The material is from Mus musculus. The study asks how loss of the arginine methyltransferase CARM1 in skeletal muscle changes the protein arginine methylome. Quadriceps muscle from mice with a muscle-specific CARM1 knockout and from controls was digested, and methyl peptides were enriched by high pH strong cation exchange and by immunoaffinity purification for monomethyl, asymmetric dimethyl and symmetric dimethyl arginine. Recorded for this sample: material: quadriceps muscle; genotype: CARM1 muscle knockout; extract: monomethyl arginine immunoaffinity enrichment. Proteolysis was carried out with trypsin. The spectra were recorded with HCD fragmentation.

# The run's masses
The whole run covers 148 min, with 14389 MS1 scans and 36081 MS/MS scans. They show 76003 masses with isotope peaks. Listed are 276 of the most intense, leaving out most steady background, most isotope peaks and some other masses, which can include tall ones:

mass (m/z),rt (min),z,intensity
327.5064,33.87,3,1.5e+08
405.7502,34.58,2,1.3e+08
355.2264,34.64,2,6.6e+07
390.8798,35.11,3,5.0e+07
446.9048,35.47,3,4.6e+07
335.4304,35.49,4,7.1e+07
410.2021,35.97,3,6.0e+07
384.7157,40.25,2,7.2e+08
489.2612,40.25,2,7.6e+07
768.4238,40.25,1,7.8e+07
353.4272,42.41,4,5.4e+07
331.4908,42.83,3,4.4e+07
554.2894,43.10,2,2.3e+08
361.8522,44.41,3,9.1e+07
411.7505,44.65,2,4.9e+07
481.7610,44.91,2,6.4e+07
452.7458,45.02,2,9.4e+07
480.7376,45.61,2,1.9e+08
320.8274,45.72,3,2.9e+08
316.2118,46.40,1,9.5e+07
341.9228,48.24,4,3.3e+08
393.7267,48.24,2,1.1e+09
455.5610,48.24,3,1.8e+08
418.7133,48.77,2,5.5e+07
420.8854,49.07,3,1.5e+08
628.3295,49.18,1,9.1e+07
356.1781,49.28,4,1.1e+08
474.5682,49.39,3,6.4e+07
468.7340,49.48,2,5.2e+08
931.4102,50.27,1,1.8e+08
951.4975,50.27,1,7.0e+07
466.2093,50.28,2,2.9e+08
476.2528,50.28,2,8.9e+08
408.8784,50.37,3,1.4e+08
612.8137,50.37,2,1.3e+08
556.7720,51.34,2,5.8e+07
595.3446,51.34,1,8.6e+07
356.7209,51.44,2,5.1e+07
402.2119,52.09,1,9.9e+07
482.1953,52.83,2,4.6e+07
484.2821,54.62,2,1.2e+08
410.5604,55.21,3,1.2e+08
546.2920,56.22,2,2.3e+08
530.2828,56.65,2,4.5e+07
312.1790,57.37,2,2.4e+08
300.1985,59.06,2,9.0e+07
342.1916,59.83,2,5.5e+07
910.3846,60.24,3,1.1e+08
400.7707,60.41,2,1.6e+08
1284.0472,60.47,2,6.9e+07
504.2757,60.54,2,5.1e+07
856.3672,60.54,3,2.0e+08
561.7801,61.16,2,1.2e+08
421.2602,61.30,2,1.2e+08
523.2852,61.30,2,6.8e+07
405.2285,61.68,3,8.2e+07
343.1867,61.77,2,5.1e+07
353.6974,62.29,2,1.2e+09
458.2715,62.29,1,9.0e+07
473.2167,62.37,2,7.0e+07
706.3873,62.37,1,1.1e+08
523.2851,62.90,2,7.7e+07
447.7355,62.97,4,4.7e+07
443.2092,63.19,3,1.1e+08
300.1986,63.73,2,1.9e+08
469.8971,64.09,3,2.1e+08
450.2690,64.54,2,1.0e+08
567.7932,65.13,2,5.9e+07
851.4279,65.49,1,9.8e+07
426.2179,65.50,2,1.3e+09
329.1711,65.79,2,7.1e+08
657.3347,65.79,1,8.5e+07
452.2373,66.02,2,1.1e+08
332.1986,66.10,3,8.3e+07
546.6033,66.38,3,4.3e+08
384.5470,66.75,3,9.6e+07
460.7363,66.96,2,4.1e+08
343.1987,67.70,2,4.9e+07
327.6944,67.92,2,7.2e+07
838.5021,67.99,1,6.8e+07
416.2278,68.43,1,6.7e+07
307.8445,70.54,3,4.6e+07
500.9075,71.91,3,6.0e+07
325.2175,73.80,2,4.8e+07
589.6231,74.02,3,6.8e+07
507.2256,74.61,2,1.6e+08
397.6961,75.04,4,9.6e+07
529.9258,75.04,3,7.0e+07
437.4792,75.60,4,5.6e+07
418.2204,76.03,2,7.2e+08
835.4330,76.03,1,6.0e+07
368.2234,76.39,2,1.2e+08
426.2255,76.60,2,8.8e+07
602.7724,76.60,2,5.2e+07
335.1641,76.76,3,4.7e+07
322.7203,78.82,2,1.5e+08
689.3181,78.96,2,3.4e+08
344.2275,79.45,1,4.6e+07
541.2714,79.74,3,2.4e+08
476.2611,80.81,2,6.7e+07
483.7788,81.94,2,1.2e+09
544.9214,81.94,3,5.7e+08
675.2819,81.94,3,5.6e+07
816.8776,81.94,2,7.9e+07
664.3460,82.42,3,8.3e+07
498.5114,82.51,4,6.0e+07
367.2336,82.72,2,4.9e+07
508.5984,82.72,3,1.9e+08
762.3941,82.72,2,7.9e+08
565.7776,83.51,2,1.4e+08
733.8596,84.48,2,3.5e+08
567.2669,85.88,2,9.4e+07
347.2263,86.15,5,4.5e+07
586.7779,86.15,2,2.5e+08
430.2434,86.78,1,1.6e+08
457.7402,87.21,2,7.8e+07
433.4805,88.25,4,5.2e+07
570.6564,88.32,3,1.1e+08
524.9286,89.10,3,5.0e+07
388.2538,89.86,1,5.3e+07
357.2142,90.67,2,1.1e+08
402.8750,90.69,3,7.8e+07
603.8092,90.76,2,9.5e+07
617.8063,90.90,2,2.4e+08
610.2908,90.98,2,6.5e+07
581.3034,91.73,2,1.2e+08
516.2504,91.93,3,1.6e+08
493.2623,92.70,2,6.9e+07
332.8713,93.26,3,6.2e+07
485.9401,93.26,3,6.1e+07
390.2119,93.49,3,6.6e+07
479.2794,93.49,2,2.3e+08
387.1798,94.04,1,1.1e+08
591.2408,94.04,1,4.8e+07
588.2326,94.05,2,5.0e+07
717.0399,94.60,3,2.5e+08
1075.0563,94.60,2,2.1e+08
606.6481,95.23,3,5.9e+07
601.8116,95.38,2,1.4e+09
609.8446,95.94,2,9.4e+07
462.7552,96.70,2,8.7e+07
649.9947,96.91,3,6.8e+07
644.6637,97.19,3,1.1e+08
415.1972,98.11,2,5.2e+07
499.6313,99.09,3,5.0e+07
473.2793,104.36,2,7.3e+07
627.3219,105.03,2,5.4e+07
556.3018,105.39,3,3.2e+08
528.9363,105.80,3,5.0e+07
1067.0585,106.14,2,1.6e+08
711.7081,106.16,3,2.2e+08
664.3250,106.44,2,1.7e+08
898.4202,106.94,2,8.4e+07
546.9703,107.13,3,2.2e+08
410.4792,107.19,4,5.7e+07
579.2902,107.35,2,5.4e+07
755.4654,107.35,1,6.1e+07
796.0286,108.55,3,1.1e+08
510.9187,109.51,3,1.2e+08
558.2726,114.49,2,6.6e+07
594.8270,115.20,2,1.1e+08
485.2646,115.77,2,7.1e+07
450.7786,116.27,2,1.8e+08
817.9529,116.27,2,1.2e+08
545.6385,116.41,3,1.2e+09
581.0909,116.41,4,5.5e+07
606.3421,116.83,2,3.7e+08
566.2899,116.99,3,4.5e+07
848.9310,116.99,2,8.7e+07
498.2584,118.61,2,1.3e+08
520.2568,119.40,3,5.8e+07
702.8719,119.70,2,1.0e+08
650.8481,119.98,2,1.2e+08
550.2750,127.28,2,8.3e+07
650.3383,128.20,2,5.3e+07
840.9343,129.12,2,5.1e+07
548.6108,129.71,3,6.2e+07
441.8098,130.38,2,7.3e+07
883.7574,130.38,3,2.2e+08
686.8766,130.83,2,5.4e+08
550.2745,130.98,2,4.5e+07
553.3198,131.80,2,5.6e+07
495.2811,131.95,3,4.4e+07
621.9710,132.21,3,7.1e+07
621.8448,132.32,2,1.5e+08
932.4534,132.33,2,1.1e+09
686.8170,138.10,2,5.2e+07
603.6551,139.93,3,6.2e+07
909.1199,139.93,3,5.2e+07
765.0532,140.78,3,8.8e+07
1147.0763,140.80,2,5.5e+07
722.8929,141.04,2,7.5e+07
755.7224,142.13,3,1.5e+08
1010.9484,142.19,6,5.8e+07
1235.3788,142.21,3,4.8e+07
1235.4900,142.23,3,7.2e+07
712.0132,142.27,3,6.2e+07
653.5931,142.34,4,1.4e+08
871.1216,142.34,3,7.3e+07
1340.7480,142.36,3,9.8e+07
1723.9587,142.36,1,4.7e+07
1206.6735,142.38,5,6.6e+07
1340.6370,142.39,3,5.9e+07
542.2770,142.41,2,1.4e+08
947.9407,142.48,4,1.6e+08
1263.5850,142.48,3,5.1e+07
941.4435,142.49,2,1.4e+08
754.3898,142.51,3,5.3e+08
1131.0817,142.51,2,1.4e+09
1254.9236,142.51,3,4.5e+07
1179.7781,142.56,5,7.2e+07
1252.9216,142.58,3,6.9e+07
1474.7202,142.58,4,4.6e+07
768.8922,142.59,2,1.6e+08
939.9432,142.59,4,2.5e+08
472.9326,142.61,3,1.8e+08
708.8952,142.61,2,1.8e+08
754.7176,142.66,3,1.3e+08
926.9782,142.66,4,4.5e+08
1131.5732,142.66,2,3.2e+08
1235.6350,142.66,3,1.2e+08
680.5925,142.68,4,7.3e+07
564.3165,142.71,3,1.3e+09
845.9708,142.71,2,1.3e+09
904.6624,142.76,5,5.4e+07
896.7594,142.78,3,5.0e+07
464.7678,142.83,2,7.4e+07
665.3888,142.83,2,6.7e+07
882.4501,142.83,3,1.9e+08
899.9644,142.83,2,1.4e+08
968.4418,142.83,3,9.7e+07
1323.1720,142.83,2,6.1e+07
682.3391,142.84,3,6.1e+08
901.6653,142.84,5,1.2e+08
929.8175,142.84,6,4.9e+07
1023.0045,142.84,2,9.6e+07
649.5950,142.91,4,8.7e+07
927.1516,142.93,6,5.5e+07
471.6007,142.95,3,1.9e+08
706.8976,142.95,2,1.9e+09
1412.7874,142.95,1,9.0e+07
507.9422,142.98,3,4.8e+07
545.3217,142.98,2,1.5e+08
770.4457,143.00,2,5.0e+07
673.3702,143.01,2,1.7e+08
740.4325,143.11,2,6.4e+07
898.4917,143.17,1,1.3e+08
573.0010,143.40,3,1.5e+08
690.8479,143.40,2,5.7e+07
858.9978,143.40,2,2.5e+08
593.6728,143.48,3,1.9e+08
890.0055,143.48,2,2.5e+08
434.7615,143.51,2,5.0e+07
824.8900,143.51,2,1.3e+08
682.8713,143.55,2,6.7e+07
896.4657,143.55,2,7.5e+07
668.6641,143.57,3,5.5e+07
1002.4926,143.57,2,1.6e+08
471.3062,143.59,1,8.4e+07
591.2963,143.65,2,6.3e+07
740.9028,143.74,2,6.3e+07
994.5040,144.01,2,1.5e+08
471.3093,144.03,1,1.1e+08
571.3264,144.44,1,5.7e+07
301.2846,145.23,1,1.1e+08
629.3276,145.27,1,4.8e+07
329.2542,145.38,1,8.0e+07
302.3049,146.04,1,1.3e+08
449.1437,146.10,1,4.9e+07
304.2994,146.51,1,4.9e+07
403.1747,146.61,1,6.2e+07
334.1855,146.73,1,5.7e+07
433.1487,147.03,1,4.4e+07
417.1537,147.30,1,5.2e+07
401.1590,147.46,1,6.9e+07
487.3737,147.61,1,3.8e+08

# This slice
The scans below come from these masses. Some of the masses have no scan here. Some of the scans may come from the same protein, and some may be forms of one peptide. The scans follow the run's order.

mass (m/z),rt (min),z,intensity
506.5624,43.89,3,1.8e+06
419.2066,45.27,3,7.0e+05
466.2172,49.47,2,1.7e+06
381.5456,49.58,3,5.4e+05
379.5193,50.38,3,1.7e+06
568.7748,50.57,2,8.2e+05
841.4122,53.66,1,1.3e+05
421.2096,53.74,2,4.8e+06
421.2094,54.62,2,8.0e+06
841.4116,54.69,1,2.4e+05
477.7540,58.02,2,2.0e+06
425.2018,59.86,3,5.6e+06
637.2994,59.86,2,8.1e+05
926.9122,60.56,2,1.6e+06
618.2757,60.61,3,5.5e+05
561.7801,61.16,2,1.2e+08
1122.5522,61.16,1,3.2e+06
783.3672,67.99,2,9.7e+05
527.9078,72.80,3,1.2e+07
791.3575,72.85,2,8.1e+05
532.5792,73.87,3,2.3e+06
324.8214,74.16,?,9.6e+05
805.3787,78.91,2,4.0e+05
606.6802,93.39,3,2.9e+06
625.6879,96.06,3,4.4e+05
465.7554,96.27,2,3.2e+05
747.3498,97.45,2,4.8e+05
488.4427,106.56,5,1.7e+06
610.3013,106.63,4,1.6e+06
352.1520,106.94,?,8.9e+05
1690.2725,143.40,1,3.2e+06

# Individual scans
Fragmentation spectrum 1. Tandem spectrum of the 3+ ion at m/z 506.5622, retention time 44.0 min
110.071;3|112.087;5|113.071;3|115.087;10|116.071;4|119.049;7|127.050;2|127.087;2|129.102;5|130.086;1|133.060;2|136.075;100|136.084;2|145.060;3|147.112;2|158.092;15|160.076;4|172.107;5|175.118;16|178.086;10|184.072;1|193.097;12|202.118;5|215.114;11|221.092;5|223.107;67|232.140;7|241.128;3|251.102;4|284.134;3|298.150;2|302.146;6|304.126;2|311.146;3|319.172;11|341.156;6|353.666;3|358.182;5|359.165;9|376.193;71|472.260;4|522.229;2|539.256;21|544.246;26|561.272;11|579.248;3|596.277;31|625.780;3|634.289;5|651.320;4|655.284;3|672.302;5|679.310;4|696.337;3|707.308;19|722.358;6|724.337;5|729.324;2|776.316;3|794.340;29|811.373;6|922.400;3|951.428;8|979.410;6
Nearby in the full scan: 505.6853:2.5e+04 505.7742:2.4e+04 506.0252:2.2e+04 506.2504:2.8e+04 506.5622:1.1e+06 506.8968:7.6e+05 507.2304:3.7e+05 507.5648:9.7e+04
Ion assignments: 175.118: y1, 232.140: y2, 319.172: y3, 376.193: y4, 539.256: y5, 596.277: y6, 724.337: y7, 634.289: y13++, 251.102: b2, 679.310: b7, 794.340: b8, 922.400: b9, 158.092: y1-NH3, 215.114: y2-NH3, 302.146: y3-NH3, 358.182: y4-H2O, 359.165: y4-NH3, 522.229: y5-NH3, 579.248: y6-NH3, 707.308: y7-NH3, 353.666: y7-H2O++, 625.780: y13-NH3++, 223.107: a2, 651.320: a7, 127.050: internal-GS-H2O, 145.060: internal-GS, 193.097: internal-GY-CO, 221.092: internal-GY, 112.087: immonium R-NH3, 136.075: immonium Y
Sequences that fit:
1. SYSR[Methyl]GGGDQGYGSGR - 0.80

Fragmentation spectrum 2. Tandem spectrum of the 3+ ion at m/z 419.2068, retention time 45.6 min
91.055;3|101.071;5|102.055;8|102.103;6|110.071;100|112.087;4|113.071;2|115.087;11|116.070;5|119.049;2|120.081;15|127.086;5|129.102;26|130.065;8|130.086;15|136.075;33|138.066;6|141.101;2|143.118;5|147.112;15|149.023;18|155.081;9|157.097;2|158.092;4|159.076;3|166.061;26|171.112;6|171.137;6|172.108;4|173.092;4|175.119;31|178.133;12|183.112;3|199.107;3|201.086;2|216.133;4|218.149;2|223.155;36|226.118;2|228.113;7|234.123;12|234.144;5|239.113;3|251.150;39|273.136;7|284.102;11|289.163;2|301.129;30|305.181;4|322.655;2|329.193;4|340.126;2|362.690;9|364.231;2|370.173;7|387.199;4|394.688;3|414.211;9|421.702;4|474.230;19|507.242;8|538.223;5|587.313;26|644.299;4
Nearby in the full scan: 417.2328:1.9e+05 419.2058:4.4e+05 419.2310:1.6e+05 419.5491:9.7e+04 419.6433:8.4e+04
Ion assignments: 147.112: y1, 234.144: y2, 305.181: y3, 507.242: y5, 644.299: y6, 322.655: y6++, 421.702: y8++, 301.129: b2, 414.211: b3, 129.102: y1-H2O, 130.086: y1-NH3, 216.133: y2-H2O, 273.136: a2, 340.126: internal-HSD, 538.223: internal-PTHSD, 110.071: immonium H, 136.075: immonium Y
Sequences that fit:
1. YHIPTHSDASK - 0.99

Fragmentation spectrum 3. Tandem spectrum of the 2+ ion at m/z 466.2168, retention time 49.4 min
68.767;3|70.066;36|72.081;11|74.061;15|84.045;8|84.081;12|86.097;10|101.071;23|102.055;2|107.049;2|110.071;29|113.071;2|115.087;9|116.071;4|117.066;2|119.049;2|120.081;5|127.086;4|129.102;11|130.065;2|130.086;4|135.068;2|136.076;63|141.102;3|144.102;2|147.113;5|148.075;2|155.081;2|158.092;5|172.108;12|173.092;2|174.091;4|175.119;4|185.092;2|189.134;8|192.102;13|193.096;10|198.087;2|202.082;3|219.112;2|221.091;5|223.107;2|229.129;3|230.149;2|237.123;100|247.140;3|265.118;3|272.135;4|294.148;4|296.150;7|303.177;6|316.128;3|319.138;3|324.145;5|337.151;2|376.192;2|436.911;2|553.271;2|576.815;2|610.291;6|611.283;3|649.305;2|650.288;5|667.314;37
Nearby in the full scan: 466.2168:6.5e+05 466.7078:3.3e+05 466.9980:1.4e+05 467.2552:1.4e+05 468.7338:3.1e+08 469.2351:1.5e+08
Ion assignments: 189.134: y1, 303.177: y3, 553.271: y5, 610.291: y6, 667.314: y7, 265.118: b2, 172.108: y1-NH3, 229.129: y2-NH3, 649.305: y7-H2O, 650.288: y7-NH3, 74.061: a1, 237.123: a2, 193.096: internal-YG-CO, 202.082: internal-GGS, 221.091: internal-YG, 136.076: immonium Y
Sequences that fit:
1. TYGGSYGGR[Methyl] - 0.85

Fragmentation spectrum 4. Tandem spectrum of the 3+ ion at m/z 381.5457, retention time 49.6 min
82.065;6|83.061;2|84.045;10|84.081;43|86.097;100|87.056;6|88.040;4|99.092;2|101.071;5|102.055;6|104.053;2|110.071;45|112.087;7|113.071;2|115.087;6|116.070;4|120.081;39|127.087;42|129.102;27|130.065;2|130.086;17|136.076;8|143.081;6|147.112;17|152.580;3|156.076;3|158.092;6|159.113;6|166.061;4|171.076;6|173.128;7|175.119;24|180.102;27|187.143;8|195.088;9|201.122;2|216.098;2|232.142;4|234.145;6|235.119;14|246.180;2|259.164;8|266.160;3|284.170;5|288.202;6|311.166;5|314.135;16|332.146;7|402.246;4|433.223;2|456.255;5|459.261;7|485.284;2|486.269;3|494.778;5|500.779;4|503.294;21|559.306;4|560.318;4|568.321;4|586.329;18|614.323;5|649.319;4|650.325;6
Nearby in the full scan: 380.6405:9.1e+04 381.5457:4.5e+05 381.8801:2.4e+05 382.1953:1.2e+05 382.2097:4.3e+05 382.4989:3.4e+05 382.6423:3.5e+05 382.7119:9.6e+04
Ion assignments: 147.112: y1, 284.170: y2, 195.088: b2, 332.146: b3, 649.319: b6, 129.102: y1-H2O, 130.086: y1-NH3, 266.160: y2-H2O, 494.778: y9-NH3++, 314.135: b3-H2O, 235.119: internal-PH, 84.081: immonium K-NH3, 86.097: immonium L/I, 110.071: immonium H, 120.081: immonium F
Sequences that fit:
1. HGHLGFLPHK - 0.99

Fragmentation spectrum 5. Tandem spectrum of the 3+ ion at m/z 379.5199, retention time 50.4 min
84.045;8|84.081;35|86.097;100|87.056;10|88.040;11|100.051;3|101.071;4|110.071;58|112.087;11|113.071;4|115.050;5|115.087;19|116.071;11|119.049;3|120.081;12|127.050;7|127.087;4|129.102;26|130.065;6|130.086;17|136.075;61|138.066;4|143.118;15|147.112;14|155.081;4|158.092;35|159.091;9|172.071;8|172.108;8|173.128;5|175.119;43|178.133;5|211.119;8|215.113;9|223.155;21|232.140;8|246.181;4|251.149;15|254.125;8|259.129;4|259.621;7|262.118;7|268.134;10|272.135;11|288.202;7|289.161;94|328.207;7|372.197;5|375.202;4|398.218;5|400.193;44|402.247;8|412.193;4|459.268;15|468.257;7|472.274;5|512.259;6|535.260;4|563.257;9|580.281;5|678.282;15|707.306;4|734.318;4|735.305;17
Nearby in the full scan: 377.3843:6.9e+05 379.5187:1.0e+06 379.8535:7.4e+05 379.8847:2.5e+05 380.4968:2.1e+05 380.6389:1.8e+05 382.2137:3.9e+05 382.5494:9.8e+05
Ion assignments: no ion series assigned
Sequences that fit: none found

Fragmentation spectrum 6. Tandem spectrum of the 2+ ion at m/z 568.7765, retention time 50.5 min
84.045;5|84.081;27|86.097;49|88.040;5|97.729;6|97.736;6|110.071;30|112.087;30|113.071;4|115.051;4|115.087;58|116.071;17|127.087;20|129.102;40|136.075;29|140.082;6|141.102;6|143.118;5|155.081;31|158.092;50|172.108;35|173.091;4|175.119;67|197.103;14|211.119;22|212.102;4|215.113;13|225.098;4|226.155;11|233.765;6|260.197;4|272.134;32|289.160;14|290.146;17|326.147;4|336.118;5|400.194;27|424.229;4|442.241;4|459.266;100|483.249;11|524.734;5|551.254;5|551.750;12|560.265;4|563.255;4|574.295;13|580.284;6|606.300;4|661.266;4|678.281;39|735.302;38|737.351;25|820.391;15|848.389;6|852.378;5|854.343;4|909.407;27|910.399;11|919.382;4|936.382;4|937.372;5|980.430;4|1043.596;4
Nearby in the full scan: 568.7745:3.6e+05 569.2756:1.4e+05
Ion assignments: 175.119: y1, 289.160: y3, 459.266: y5, 574.295: y6, 737.351: y7, 852.378: y8, 909.407: y9, 400.194: b4, 563.255: b5, 678.281: b6, 735.302: b7, 848.389: b8, 158.092: y1-NH3, 215.113: y2-NH3, 272.134: y3-NH3, 442.241: y5-NH3, 211.119: b2-NH3, 661.266: b6-NH3, 820.391: a8, 560.265: parent-NH3++, 115.051: internal-GG, 336.118: internal-GDY, 86.097: immonium L/I, 88.040: immonium D, 112.087: immonium R-NH3, 136.075: immonium Y
Sequences that fit:
1. GR[Methyl]GDYDGIGGR - 0.90

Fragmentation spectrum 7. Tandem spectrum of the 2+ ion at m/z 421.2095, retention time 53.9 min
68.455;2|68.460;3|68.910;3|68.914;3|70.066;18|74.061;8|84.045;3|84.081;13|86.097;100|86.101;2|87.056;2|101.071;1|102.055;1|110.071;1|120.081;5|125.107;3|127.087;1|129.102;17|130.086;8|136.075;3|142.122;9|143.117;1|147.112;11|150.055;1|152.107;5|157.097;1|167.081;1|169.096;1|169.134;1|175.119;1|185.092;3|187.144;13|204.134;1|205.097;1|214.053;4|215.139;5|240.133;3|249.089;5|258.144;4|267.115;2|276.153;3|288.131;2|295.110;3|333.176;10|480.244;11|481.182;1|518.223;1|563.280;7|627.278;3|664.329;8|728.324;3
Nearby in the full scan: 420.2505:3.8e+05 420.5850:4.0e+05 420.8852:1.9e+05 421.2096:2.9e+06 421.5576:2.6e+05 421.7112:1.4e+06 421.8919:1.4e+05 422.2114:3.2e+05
Ion assignments: 147.112: y1, 276.153: y2, 627.278: y5, 728.324: y6, 215.139: b2, 129.102: y1-H2O, 130.086: y1-NH3, 258.144: y2-H2O, 563.280: y5-CH4SO, 664.329: y6-CH4SO, 187.144: a2, 205.097: internal-GF, 267.115: internal-FM[Oxidation]-CO, 295.110: internal-FM[Oxidation], 74.061: immonium T, 84.045: immonium E-H2O, 84.081: immonium K-NH3, 86.097: immonium L/I, 102.055: immonium E, 120.081: immonium F
Sequences that fit:
1. LTGFM[Oxidation]EK - 0.95

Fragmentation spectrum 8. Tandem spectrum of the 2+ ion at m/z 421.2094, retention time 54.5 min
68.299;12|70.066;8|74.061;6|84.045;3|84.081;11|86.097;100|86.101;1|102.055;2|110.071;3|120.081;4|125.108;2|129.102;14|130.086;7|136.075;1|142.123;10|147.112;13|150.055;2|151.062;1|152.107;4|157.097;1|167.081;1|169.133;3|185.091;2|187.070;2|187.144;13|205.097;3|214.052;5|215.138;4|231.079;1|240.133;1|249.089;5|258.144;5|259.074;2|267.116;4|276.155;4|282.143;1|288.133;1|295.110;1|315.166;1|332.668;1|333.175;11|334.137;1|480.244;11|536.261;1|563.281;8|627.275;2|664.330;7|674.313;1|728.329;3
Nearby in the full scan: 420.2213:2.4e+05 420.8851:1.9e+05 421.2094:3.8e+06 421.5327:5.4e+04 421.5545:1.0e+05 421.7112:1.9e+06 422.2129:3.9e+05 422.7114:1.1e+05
Same precursor as scan 7. Recurring here: scan 7's b2, y1, y2, y5 and y6.
Ion assignments: 147.112: y1, 276.155: y2, 627.275: y5, 728.329: y6, 215.138: b2, 129.102: y1-H2O, 130.086: y1-NH3, 258.144: y2-H2O, 563.281: y5-CH4SO, 664.330: y6-CH4SO, 187.144: a2, 205.097: internal-GF, 267.116: internal-FM[Oxidation]-CO, 295.110: internal-FM[Oxidation], 74.061: immonium T, 84.045: immonium E-H2O, 84.081: immonium K-NH3, 86.097: immonium L/I, 102.055: immonium E, 120.081: immonium F
Sequences that fit:
1. LTGFM[Oxidation]EK - 0.95

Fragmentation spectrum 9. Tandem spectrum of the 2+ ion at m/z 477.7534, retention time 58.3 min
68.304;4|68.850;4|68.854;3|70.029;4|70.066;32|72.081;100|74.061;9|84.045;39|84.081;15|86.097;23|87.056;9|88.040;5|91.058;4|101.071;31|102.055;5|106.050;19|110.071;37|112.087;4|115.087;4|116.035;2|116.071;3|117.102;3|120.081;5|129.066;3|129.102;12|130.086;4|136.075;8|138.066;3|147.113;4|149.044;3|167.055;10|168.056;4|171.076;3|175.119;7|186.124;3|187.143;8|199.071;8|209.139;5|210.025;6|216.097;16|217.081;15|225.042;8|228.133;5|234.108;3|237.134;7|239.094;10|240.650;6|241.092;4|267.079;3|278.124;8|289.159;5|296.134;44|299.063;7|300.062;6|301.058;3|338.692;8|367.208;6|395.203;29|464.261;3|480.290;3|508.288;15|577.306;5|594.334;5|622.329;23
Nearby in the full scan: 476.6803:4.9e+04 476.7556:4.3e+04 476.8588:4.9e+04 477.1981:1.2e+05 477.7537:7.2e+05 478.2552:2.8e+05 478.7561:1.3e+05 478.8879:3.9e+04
Ion assignments: 106.050: y1, 234.108: y2, 296.134: b3, 395.203: b4, 508.288: b5, 622.329: b6, 88.040: y1-H2O, 216.097: y2-H2O, 217.081: y2-NH3, 278.124: b3-H2O, 367.208: a4, 480.290: a5, 594.334: a6, 209.139: internal-HV-CO, 228.133: internal-LN, 237.134: internal-HV, 464.261: internal-HVLN, 72.081: immonium V, 84.045: immonium Q-NH3, 86.097: immonium L/I, 87.056: immonium N, 101.071: immonium Q, 110.071: immonium H
Sequences that fit:
1. SAHVLNVQS - 0.99

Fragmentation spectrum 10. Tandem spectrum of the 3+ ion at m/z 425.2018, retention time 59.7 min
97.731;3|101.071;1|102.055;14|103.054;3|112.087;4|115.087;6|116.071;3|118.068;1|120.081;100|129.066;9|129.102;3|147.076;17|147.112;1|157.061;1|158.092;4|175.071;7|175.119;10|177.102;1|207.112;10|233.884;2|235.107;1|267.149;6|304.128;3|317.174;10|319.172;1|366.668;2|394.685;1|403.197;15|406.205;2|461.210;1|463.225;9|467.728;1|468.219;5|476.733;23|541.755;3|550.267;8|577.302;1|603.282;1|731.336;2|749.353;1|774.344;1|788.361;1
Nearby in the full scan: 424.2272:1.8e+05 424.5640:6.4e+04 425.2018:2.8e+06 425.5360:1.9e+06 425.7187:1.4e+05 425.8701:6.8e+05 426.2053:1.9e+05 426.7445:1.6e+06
Ion assignments: 175.119: y1, 319.172: y3, 406.205: y4, 463.225: y5, 317.174: y6++, 403.197: y8++, 476.733: y9++, 550.267: y10++, 175.071: b2, 158.092: y1-NH3, 731.336: y7-NH3, 788.361: y8-NH3, 394.685: y8-NH3++, 467.728: y9-H2O++, 468.219: y9-NH3++, 541.755: y10-NH3++, 157.061: b2-H2O, 304.128: b3-H2O, 147.076: a2, 207.112: internal-SF-CO, 235.107: internal-SF, 112.087: immonium R-NH3, 120.081: immonium F
Sequences that fit:
1. SSFFGDR[Methyl]GSGSR - 0.90

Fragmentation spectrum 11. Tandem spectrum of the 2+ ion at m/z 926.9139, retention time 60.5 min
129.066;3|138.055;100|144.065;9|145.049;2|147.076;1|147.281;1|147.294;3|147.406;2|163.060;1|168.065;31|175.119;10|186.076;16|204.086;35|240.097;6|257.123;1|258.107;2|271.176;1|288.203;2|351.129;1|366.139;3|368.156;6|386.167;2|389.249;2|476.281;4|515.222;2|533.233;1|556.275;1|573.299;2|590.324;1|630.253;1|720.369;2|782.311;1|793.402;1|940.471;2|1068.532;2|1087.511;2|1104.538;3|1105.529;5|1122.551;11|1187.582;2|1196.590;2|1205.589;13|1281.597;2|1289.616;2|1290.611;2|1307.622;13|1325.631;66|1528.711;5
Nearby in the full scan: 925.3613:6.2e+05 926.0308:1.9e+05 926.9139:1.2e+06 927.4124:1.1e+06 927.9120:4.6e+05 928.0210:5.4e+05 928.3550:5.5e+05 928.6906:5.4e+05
Ion assignments: 175.119: y1, 288.203: y2, 389.249: y3, 476.281: y4, 590.324: y5, 258.107: b2, 386.167: b3, 533.233: b4, 271.176: y2-NH3, 573.299: y5-NH3, 720.369: y6-NH3, 240.097: b2-H2O, 368.156: b3-H2O, 515.222: b4-H2O, 630.253: b5-NH3, 138.055: ox HexNAc fragment, 144.065: ox HexNAc fragment, 168.065: ox HexNAc-2H2O, 186.076: ox HexNAc-H2O, 204.086: ox HexNAc, 366.139: ox HexHexNAc, 1122.551: Y0, 1325.631: Y1, 1528.711: Y2, 257.123: internal-QQ
Sequences that fit:
1. EQQFN[Glycan:HexNAc2Hex2]STIR - 0.90

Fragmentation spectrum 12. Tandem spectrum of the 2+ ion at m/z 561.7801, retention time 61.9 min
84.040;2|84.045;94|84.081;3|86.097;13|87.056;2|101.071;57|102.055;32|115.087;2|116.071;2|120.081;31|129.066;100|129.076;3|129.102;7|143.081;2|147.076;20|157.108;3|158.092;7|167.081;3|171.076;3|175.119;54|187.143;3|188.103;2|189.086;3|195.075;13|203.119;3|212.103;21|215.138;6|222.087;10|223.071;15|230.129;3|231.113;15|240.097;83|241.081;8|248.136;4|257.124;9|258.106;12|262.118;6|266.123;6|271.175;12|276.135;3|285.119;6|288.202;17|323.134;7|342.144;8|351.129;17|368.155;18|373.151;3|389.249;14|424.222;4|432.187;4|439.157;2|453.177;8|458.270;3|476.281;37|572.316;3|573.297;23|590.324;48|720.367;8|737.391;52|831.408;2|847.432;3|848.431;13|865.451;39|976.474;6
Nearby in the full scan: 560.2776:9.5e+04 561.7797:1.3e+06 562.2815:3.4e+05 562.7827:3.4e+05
Ion assignments: 175.119: y1, 288.202: y2, 389.249: y3, 476.281: y4, 590.324: y5, 737.391: y6, 865.451: y7, 258.106: b2, 157.108: y1-H2O, 158.092: y1-NH3, 271.175: y2-NH3, 458.270: y4-H2O, 230.129: y4-NH3++, 572.316: y5-H2O, 573.297: y5-NH3, 720.367: y6-NH3, 847.432: y7-H2O, 848.431: y7-NH3, 424.222: y7-H2O++, 976.474: y8-NH3, 240.097: b2-H2O, 241.081: b2-NH3, 368.155: b3-H2O, 102.055: a1, 171.076: internal-ST-H2O, 187.143: internal-TI-CO, 189.086: internal-ST, 215.138: internal-TI, 248.136: internal-QF-CO, 257.124: internal-QQ, 262.118: internal-FN, 276.135: internal-QF, 84.045: immonium E-H2O, 86.097: immonium L/I, 87.056: immonium N, 101.071: immonium Q, 120.081: immonium F
Sequences that fit:
1. EQQFNSTIR - 0.99

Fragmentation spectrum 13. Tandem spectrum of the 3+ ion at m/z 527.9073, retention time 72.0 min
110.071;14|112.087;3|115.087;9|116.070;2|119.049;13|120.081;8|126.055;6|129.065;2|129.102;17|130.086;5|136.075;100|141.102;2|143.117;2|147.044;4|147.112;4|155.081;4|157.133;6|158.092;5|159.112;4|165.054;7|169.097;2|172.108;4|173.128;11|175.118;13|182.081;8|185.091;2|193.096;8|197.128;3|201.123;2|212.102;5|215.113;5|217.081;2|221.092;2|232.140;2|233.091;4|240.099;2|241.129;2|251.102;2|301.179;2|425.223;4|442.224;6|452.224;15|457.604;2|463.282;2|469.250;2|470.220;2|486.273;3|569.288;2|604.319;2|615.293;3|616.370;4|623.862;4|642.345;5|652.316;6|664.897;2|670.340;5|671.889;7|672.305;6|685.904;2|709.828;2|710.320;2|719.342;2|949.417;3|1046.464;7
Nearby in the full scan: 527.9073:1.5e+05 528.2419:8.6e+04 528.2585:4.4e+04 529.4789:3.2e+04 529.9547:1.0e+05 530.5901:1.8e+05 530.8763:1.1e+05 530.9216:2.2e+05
Ion assignments: 175.118: y1, 232.140: y2, 452.224: y4, 615.293: y5, 672.305: y6, 949.417: y9, 1046.464: y10, 652.316: y12++, 709.828: y13++, 158.092: y1-NH3, 215.113: y2-NH3, 251.102: a2, 155.081: internal-PG, 193.096: internal-GY-CO, 212.102: internal-PGG, 221.092: internal-GY, 112.087: immonium R-NH3, 136.075: immonium Y
Sequences that fit:
1. YDSR[Methyl]PGGYGYGYGR - 0.85

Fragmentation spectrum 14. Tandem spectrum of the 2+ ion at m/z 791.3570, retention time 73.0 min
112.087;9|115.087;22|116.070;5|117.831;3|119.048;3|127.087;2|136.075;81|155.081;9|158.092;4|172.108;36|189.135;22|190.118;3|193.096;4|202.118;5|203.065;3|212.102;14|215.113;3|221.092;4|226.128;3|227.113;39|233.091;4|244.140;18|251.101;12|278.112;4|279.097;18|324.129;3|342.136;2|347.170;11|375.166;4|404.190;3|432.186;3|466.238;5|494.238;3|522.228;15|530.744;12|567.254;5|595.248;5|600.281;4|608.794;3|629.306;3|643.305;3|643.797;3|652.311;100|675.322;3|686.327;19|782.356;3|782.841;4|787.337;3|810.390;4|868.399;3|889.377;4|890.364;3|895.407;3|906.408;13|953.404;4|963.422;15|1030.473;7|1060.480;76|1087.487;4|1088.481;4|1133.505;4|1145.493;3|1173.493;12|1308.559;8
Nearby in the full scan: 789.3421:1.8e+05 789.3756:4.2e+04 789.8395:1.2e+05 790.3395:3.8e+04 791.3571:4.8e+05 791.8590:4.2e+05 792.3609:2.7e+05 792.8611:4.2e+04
Ion assignments: 189.135: y1, 466.238: y4, 629.306: y5, 686.327: y6, 906.408: y8, 963.422: y9, 1060.480: y10, 530.744: y10++, 608.794: y11++, 652.311: y12++, 279.097: b2, 522.228: b4, 953.404: b9, 1173.493: b11, 172.108: y1-NH3, 889.377: y8-NH3, 600.281: y11-NH3++, 643.305: y12-H2O++, 643.797: y12-NH3++, 251.101: a2, 494.238: a4, 1145.493: a11, 782.356: parent-H2O++, 782.841: parent-NH3++, 127.087: internal-PG-CO, 155.081: internal-PG, 193.096: internal-GY-CO, 203.065: internal-DS, 212.102: internal-PGG, 221.092: internal-GY, 226.128: internal-SR-H2O, 244.140: internal-SR, 278.112: internal-GGY, 375.166: internal-PGGY, 432.186: internal-PGGYG, 595.248: internal-PGGYGY, 112.087: immonium R-NH3, 136.075: immonium Y
Sequences that fit:
1. YDSRPGGYGYGYGR[Methyl] - 0.85

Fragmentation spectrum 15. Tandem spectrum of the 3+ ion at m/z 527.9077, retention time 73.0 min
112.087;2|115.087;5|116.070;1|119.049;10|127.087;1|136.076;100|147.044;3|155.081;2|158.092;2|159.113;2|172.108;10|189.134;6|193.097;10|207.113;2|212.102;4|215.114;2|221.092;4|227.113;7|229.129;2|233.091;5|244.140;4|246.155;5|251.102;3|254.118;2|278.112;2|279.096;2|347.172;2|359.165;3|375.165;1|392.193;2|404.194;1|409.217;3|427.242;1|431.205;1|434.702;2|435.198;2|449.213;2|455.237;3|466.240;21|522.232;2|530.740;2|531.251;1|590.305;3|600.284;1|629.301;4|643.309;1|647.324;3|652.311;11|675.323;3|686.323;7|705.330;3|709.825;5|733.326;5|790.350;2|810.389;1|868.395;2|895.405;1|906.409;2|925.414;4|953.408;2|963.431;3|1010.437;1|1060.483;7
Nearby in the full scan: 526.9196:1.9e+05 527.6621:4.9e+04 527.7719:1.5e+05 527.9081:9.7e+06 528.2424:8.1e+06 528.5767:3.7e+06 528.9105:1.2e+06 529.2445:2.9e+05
The same neutral mass as scan 14, at another charge and at about the same time. The peaks in common include scan 14's y4, y5, y6, y8, y9, y10, y10++ and y12++.
Ion assignments: 189.134: y1, 246.155: y2, 409.217: y3, 466.240: y4, 629.301: y5, 686.323: y6, 906.409: y8, 963.431: y9, 1060.483: y10, 530.740: y10++, 652.311: y12++, 709.825: y13++, 279.096: b2, 522.232: b4, 733.326: b7, 953.408: b9, 172.108: y1-NH3, 229.129: y2-NH3, 392.193: y3-NH3, 449.213: y4-NH3, 600.284: y11-NH3++, 643.309: y12-H2O++, 251.102: a2, 705.330: a7, 925.414: a9, 127.087: internal-PG-CO, 155.081: internal-PG, 193.097: internal-GY-CO, 212.102: internal-PGG, 221.092: internal-GY, 244.140: internal-SR, 278.112: internal-GGY, 359.165: internal-DSR, 375.165: internal-PGGY, 112.087: immonium R-NH3, 136.076: immonium Y
Sequences that fit:
1. YDSRPGGYGYGYGR[Methyl] - 0.90

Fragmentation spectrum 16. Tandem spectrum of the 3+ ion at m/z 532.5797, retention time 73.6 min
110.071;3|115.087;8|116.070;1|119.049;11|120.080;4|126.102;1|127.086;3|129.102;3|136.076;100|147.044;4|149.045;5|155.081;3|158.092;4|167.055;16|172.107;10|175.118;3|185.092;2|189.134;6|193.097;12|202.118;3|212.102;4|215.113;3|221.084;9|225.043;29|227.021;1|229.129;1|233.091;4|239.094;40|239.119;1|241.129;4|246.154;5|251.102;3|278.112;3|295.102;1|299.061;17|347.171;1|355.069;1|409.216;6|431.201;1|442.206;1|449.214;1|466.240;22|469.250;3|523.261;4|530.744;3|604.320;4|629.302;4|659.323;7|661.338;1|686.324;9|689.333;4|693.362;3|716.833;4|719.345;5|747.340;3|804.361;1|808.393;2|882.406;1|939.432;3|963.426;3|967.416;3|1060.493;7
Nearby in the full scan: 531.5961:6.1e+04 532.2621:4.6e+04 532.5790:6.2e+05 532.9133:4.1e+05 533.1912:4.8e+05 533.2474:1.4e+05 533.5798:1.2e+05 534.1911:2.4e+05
Against scan 15, the neutral mass is about 14.02 Da heavier. The peaks in common include scan 15's y1, y2, y3, y4, y5, y6, y9 and y10++. Moved by the same mass, divided by the ion's charge: that scan's b7 to 747.340, b9 to 967.416, y12++ to 659.323, y13++ to 716.833.
Ion assignments: 189.134: y1, 246.154: y2, 409.216: y3, 466.240: y4, 629.302: y5, 686.324: y6, 963.426: y9, 530.744: y10++, 659.323: y12++, 716.833: y13++, 747.340: b7, 967.416: b9, 172.107: y1-NH3, 229.129: y2-NH3, 449.214: y4-NH3, 251.102: a2, 719.345: a7, 939.432: a9, 127.086: internal-PG-CO, 155.081: internal-PG, 212.102: internal-PGG, 278.112: internal-GGY, 136.076: immonium Y
Sequences that fit:
1. YDSR[Methyl]PGGYGYGYGR[Methyl] - 0.85

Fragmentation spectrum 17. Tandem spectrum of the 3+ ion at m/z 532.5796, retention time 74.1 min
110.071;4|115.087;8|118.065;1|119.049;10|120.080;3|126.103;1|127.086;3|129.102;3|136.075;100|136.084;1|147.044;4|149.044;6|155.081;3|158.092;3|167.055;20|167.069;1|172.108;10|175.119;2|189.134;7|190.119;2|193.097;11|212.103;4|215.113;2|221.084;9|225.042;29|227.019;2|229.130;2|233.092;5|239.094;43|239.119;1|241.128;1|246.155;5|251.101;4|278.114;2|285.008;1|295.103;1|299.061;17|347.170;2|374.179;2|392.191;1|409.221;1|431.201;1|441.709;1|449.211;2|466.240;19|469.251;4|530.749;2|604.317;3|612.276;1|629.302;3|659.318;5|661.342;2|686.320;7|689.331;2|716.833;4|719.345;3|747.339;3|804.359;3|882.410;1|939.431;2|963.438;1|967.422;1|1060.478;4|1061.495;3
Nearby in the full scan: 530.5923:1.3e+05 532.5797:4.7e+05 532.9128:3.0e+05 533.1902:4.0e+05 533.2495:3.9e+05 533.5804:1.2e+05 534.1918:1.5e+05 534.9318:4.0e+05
The same precursor as scan 16. Shared peaks include scan 16's y3, y4, y5, y6, y9, y10++, y12++ and y13++.
Ion assignments: 189.134: y1, 246.155: y2, 409.221: y3, 466.240: y4, 629.302: y5, 686.320: y6, 963.438: y9, 1060.478: y10, 530.749: y10++, 659.318: y12++, 716.833: y13++, 747.339: b7, 374.179: b7++, 967.422: b9, 172.108: y1-NH3, 229.130: y2-NH3, 392.191: y3-NH3, 449.211: y4-NH3, 612.276: y5-NH3, 251.101: a2, 719.345: a7, 939.431: a9, 127.086: internal-PG-CO, 155.081: internal-PG, 212.103: internal-PGG, 278.114: internal-GGY, 136.075: immonium Y
Sequences that fit:
1. YDSR[Methyl]PGGYGYGYGR[Methyl] - 0.85

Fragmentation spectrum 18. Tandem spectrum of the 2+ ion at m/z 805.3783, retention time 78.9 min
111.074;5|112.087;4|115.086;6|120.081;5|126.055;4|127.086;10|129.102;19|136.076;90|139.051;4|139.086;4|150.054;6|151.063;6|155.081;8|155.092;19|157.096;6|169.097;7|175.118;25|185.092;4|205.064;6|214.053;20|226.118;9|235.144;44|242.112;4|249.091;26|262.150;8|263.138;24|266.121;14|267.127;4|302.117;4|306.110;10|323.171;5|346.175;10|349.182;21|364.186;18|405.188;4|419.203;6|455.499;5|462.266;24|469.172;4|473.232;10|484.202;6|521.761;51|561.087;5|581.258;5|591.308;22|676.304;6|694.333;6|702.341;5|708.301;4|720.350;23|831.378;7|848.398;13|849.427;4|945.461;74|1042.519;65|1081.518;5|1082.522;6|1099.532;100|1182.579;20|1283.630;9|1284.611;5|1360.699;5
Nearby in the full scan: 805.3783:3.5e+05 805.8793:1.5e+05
Ion assignments: 175.118: y1, 262.150: y2, 349.182: y3, 462.266: y4, 591.308: y5, 720.350: y6, 945.461: y8, 473.232: y8++, 1042.519: y9, 521.761: y9++, 1099.532: y10, 263.138: b2, 364.186: b3, 702.341: y6-H2O, 831.378: y7-NH3, 1081.518: y10-H2O, 1182.579: y11-CH4SO, 346.175: b3-H2O, 1284.611: b12-CH4SO, 235.144: a2, 127.086: internal-GP-CO, 155.081: internal-GP, 205.064: internal-M[Oxidation]G, 226.118: internal-PQ, 249.091: internal-TM[Oxidation], 302.117: internal-M[Oxidation]GP, 306.110: internal-TM[Oxidation]G, 323.171: internal-PPQ, 469.172: internal-YTM[Oxidation]G, 484.202: internal-PQEE, 581.258: internal-PPQEE, 112.087: immonium R-NH3, 136.076: immonium Y, 1082.522: y10-H2O iso1
Sequences that fit:
1. VYTM[Oxidation]GPPQEELSSR - 0.75

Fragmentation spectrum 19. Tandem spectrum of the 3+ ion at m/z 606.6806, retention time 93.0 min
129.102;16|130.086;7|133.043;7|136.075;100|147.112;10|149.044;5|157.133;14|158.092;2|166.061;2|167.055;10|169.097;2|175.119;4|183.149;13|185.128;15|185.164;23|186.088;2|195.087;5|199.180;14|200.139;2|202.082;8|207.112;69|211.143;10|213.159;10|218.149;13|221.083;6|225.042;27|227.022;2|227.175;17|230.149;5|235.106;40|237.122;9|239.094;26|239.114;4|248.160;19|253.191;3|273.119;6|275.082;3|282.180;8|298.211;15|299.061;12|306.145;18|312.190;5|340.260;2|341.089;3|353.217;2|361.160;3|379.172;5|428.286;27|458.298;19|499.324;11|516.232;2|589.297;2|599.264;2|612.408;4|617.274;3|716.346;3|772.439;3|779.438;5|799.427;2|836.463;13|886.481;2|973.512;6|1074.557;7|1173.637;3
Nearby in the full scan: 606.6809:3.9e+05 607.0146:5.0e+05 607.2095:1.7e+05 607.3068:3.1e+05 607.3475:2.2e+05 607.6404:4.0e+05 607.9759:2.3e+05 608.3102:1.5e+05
Ion assignments: 147.112: y1, 248.160: y2, 458.298: y4, 779.438: y7, 836.463: y8, 973.512: y9, 1074.557: y10, 1173.637: y11, 235.106: b2, 306.145: b3, 129.102: y1-H2O, 130.086: y1-NH3, 230.149: y2-H2O, 207.112: a2, 157.133: internal-AI-CO, 183.149: internal-PI-CO, 185.128: internal-AI, 185.164: internal-LV-CO, 195.087: internal-HG, 199.180: internal-IL-CO, 211.143: internal-PI, 213.159: internal-LV, 227.175: internal-IL, 239.114: internal-TH, 298.211: internal-AIL, 312.190: internal-PIT, 340.260: internal-ILL, 379.172: internal-HGPS, 136.075: immonium Y
Sequences that fit:
1. AYAILLVTHGPSHPITK - 0.99

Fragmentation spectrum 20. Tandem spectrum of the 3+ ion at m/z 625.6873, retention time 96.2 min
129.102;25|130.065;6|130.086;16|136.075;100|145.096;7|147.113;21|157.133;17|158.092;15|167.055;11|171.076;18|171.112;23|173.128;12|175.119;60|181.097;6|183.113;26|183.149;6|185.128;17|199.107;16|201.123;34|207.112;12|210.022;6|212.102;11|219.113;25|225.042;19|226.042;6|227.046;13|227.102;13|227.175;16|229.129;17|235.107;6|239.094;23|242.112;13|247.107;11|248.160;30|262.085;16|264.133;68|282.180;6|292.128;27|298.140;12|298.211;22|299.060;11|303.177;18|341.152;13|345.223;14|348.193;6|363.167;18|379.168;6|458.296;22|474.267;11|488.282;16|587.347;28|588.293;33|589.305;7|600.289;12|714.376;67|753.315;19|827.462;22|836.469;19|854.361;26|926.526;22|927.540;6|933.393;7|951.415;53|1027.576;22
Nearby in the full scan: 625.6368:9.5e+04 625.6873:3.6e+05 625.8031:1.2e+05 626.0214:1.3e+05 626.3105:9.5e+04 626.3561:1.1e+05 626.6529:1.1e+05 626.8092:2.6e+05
Ion assignments: 147.113: y1, 248.160: y2, 458.296: y4, 836.469: y8, 292.128: b2, 363.167: b3, 129.102: y1-H2O, 130.086: y1-NH3, 264.133: a2, 242.112: internal-GPS, 298.211: internal-AIL, 348.193: internal-YAI, 136.075: immonium Y
Sequences that fit:
1. [Carbamidomethyl]-AYAILLVTHGPSHPITK - 0.35

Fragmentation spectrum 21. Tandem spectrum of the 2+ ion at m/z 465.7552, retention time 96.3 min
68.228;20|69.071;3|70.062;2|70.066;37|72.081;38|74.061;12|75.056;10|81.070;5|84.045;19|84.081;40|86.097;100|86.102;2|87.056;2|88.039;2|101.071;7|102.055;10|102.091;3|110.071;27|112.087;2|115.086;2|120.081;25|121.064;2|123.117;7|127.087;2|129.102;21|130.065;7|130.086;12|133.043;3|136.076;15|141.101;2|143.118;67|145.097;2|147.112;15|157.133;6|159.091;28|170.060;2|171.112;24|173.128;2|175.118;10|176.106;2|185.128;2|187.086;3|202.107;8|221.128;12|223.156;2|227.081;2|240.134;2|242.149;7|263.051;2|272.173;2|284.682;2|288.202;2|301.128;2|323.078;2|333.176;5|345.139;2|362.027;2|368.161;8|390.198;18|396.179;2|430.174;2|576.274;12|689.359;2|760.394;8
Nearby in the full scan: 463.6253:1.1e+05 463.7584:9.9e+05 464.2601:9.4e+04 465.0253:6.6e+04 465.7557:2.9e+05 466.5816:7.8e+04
Ion assignments: no ion series assigned
Sequences that fit: no peptide assigned

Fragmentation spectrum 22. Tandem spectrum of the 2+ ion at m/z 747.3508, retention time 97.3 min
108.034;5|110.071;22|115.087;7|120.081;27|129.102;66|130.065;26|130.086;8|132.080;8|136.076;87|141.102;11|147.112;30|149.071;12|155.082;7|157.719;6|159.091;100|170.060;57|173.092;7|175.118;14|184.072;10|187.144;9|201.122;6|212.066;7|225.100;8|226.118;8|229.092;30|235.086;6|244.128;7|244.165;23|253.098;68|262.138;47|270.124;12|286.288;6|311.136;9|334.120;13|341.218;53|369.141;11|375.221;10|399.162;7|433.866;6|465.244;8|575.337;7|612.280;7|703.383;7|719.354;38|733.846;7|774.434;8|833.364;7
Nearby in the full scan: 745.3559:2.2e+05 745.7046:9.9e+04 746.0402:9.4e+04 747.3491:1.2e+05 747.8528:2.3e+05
Ion assignments: 147.112: y1, 262.138: y2, 375.221: y3, 575.337: y5, 774.434: y7, 334.120: b2, 129.102: y1-H2O, 130.086: y1-NH3, 244.128: y2-H2O, 270.124: b2-CH4SO, 399.162: b3-CH4SO, 159.091: immonium W
Sequences that fit:
1. WM[Oxidation]EEQAQSLIDK - 0.90

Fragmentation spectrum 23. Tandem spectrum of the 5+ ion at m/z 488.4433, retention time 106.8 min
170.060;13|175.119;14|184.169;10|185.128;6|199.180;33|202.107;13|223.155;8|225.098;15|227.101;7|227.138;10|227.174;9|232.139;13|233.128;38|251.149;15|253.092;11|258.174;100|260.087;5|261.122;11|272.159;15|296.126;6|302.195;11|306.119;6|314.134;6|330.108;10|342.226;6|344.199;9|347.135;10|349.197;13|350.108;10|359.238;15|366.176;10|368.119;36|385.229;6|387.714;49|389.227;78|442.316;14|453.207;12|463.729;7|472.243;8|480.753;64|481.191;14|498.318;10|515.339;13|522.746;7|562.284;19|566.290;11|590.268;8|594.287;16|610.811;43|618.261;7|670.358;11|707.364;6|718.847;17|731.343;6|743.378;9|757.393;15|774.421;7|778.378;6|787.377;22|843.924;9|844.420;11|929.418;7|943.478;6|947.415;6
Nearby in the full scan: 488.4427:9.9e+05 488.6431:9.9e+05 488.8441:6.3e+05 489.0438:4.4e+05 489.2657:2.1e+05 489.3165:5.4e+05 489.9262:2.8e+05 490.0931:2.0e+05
Ion assignments: 175.119: y1, 232.139: y2, 515.339: y4, 258.174: y4++, 344.199: y6++, 774.421: y7, 387.714: y7++, 480.753: y8++, 562.284: y9++, 610.811: y10++, 718.847: y12++, 787.377: y13++, 843.924: y14++, 272.159: b3, 385.229: y3-NH3, 498.318: y4-NH3, 670.358: y6-NH3, 757.393: y7-NH3, 943.478: y8-NH3, 472.243: y8-NH3++, 778.378: y13-H2O++, 185.128: internal-AL, 199.180: internal-LL-CO, 223.155: internal-HL-CO, 225.098: internal-HS, 227.101: internal-EP, 227.174: internal-LL, 233.128: internal-PY-CO, 251.149: internal-HL, 253.092: internal-DH, 260.087: internal-SGD, 261.122: internal-PY, 296.126: internal-SEP-H2O, 314.134: internal-SEP, 366.176: internal-DHL, 368.119: internal-DDH, 844.420: y14++ iso1
Sequences that fit:
1. SALLDDHLHSEPYWSGDLR[Methyl]GR - 0.90

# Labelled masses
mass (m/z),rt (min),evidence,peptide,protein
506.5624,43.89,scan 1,SYSR[Methyl]GGGDQGYGSGR (uncertain),"Rbm3, if the peptide is right"
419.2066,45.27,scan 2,YHIPTHSDASK,Pdlim5
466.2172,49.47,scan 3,TYGGSYGGR[Methyl],Fxr2
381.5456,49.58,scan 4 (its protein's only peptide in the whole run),HGHLGFLPHK,Rpl3l (rests on one peptide)
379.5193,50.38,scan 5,no label,-
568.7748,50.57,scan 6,GR[Methyl]GDYDGIGGR,Ddx3x
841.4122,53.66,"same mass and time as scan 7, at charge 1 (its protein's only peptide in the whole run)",LTGFM[Oxidation]EK,Stard8 (rests on one peptide)
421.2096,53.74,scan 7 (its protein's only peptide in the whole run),LTGFM[Oxidation]EK,Stard8 (rests on one peptide)
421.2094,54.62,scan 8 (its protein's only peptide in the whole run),LTGFM[Oxidation]EK,Stard8 (rests on one peptide)
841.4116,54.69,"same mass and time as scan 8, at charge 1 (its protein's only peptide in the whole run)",LTGFM[Oxidation]EK,Stard8 (rests on one peptide)
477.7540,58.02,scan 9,SAHVLNVQS,Pdlim7
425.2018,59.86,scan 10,SSFFGDR[Methyl]GSGSR,Ddx3x
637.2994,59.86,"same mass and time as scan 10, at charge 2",SSFFGDR[Methyl]GSGSR,Ddx3x
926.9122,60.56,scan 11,EQQFN[Glycan:HexNAc2Hex2]STIR,-
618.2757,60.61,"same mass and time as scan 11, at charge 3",EQQFN[Glycan:HexNAc2Hex2]STIR,-
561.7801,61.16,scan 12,EQQFNSTIR,-
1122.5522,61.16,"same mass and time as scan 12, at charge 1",EQQFNSTIR,-
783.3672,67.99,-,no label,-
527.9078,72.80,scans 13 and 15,YDSRPGGYGYGYGR[Methyl],Rbm3
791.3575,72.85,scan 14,YDSRPGGYGYGYGR[Methyl],Rbm3
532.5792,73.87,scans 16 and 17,YDSR[Methyl]PGGYGYGYGR[Methyl],Rbm3
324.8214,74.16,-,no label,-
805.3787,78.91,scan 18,VYTM[Oxidation]GPPQEELSSR (uncertain),-
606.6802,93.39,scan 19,AYAILLVTHGPSHPITK,Smyd1
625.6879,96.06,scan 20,[Carbamidomethyl]-AYAILLVTHGPSHPITK (only a guess),"Smyd1, if the peptide is right"
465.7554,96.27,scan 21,no label,-
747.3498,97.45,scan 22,WM[Oxidation]EEQAQSLIDK,Snrpc
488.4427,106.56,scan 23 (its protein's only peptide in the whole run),SALLDDHLHSEPYWSGDLR[Methyl]GR,Sun2 (rests on one peptide)
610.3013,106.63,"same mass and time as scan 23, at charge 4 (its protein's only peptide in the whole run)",SALLDDHLHSEPYWSGDLR[Methyl]GR,Sun2 (rests on one peptide)
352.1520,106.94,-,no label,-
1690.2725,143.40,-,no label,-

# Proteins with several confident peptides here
- Scans 6 and 10: 2 peptides of ATP-dependent RNA helicase DDX3X (Ddx3x, Q62167). These scans cover residues 82-93 and 100-110 of its 662 residues.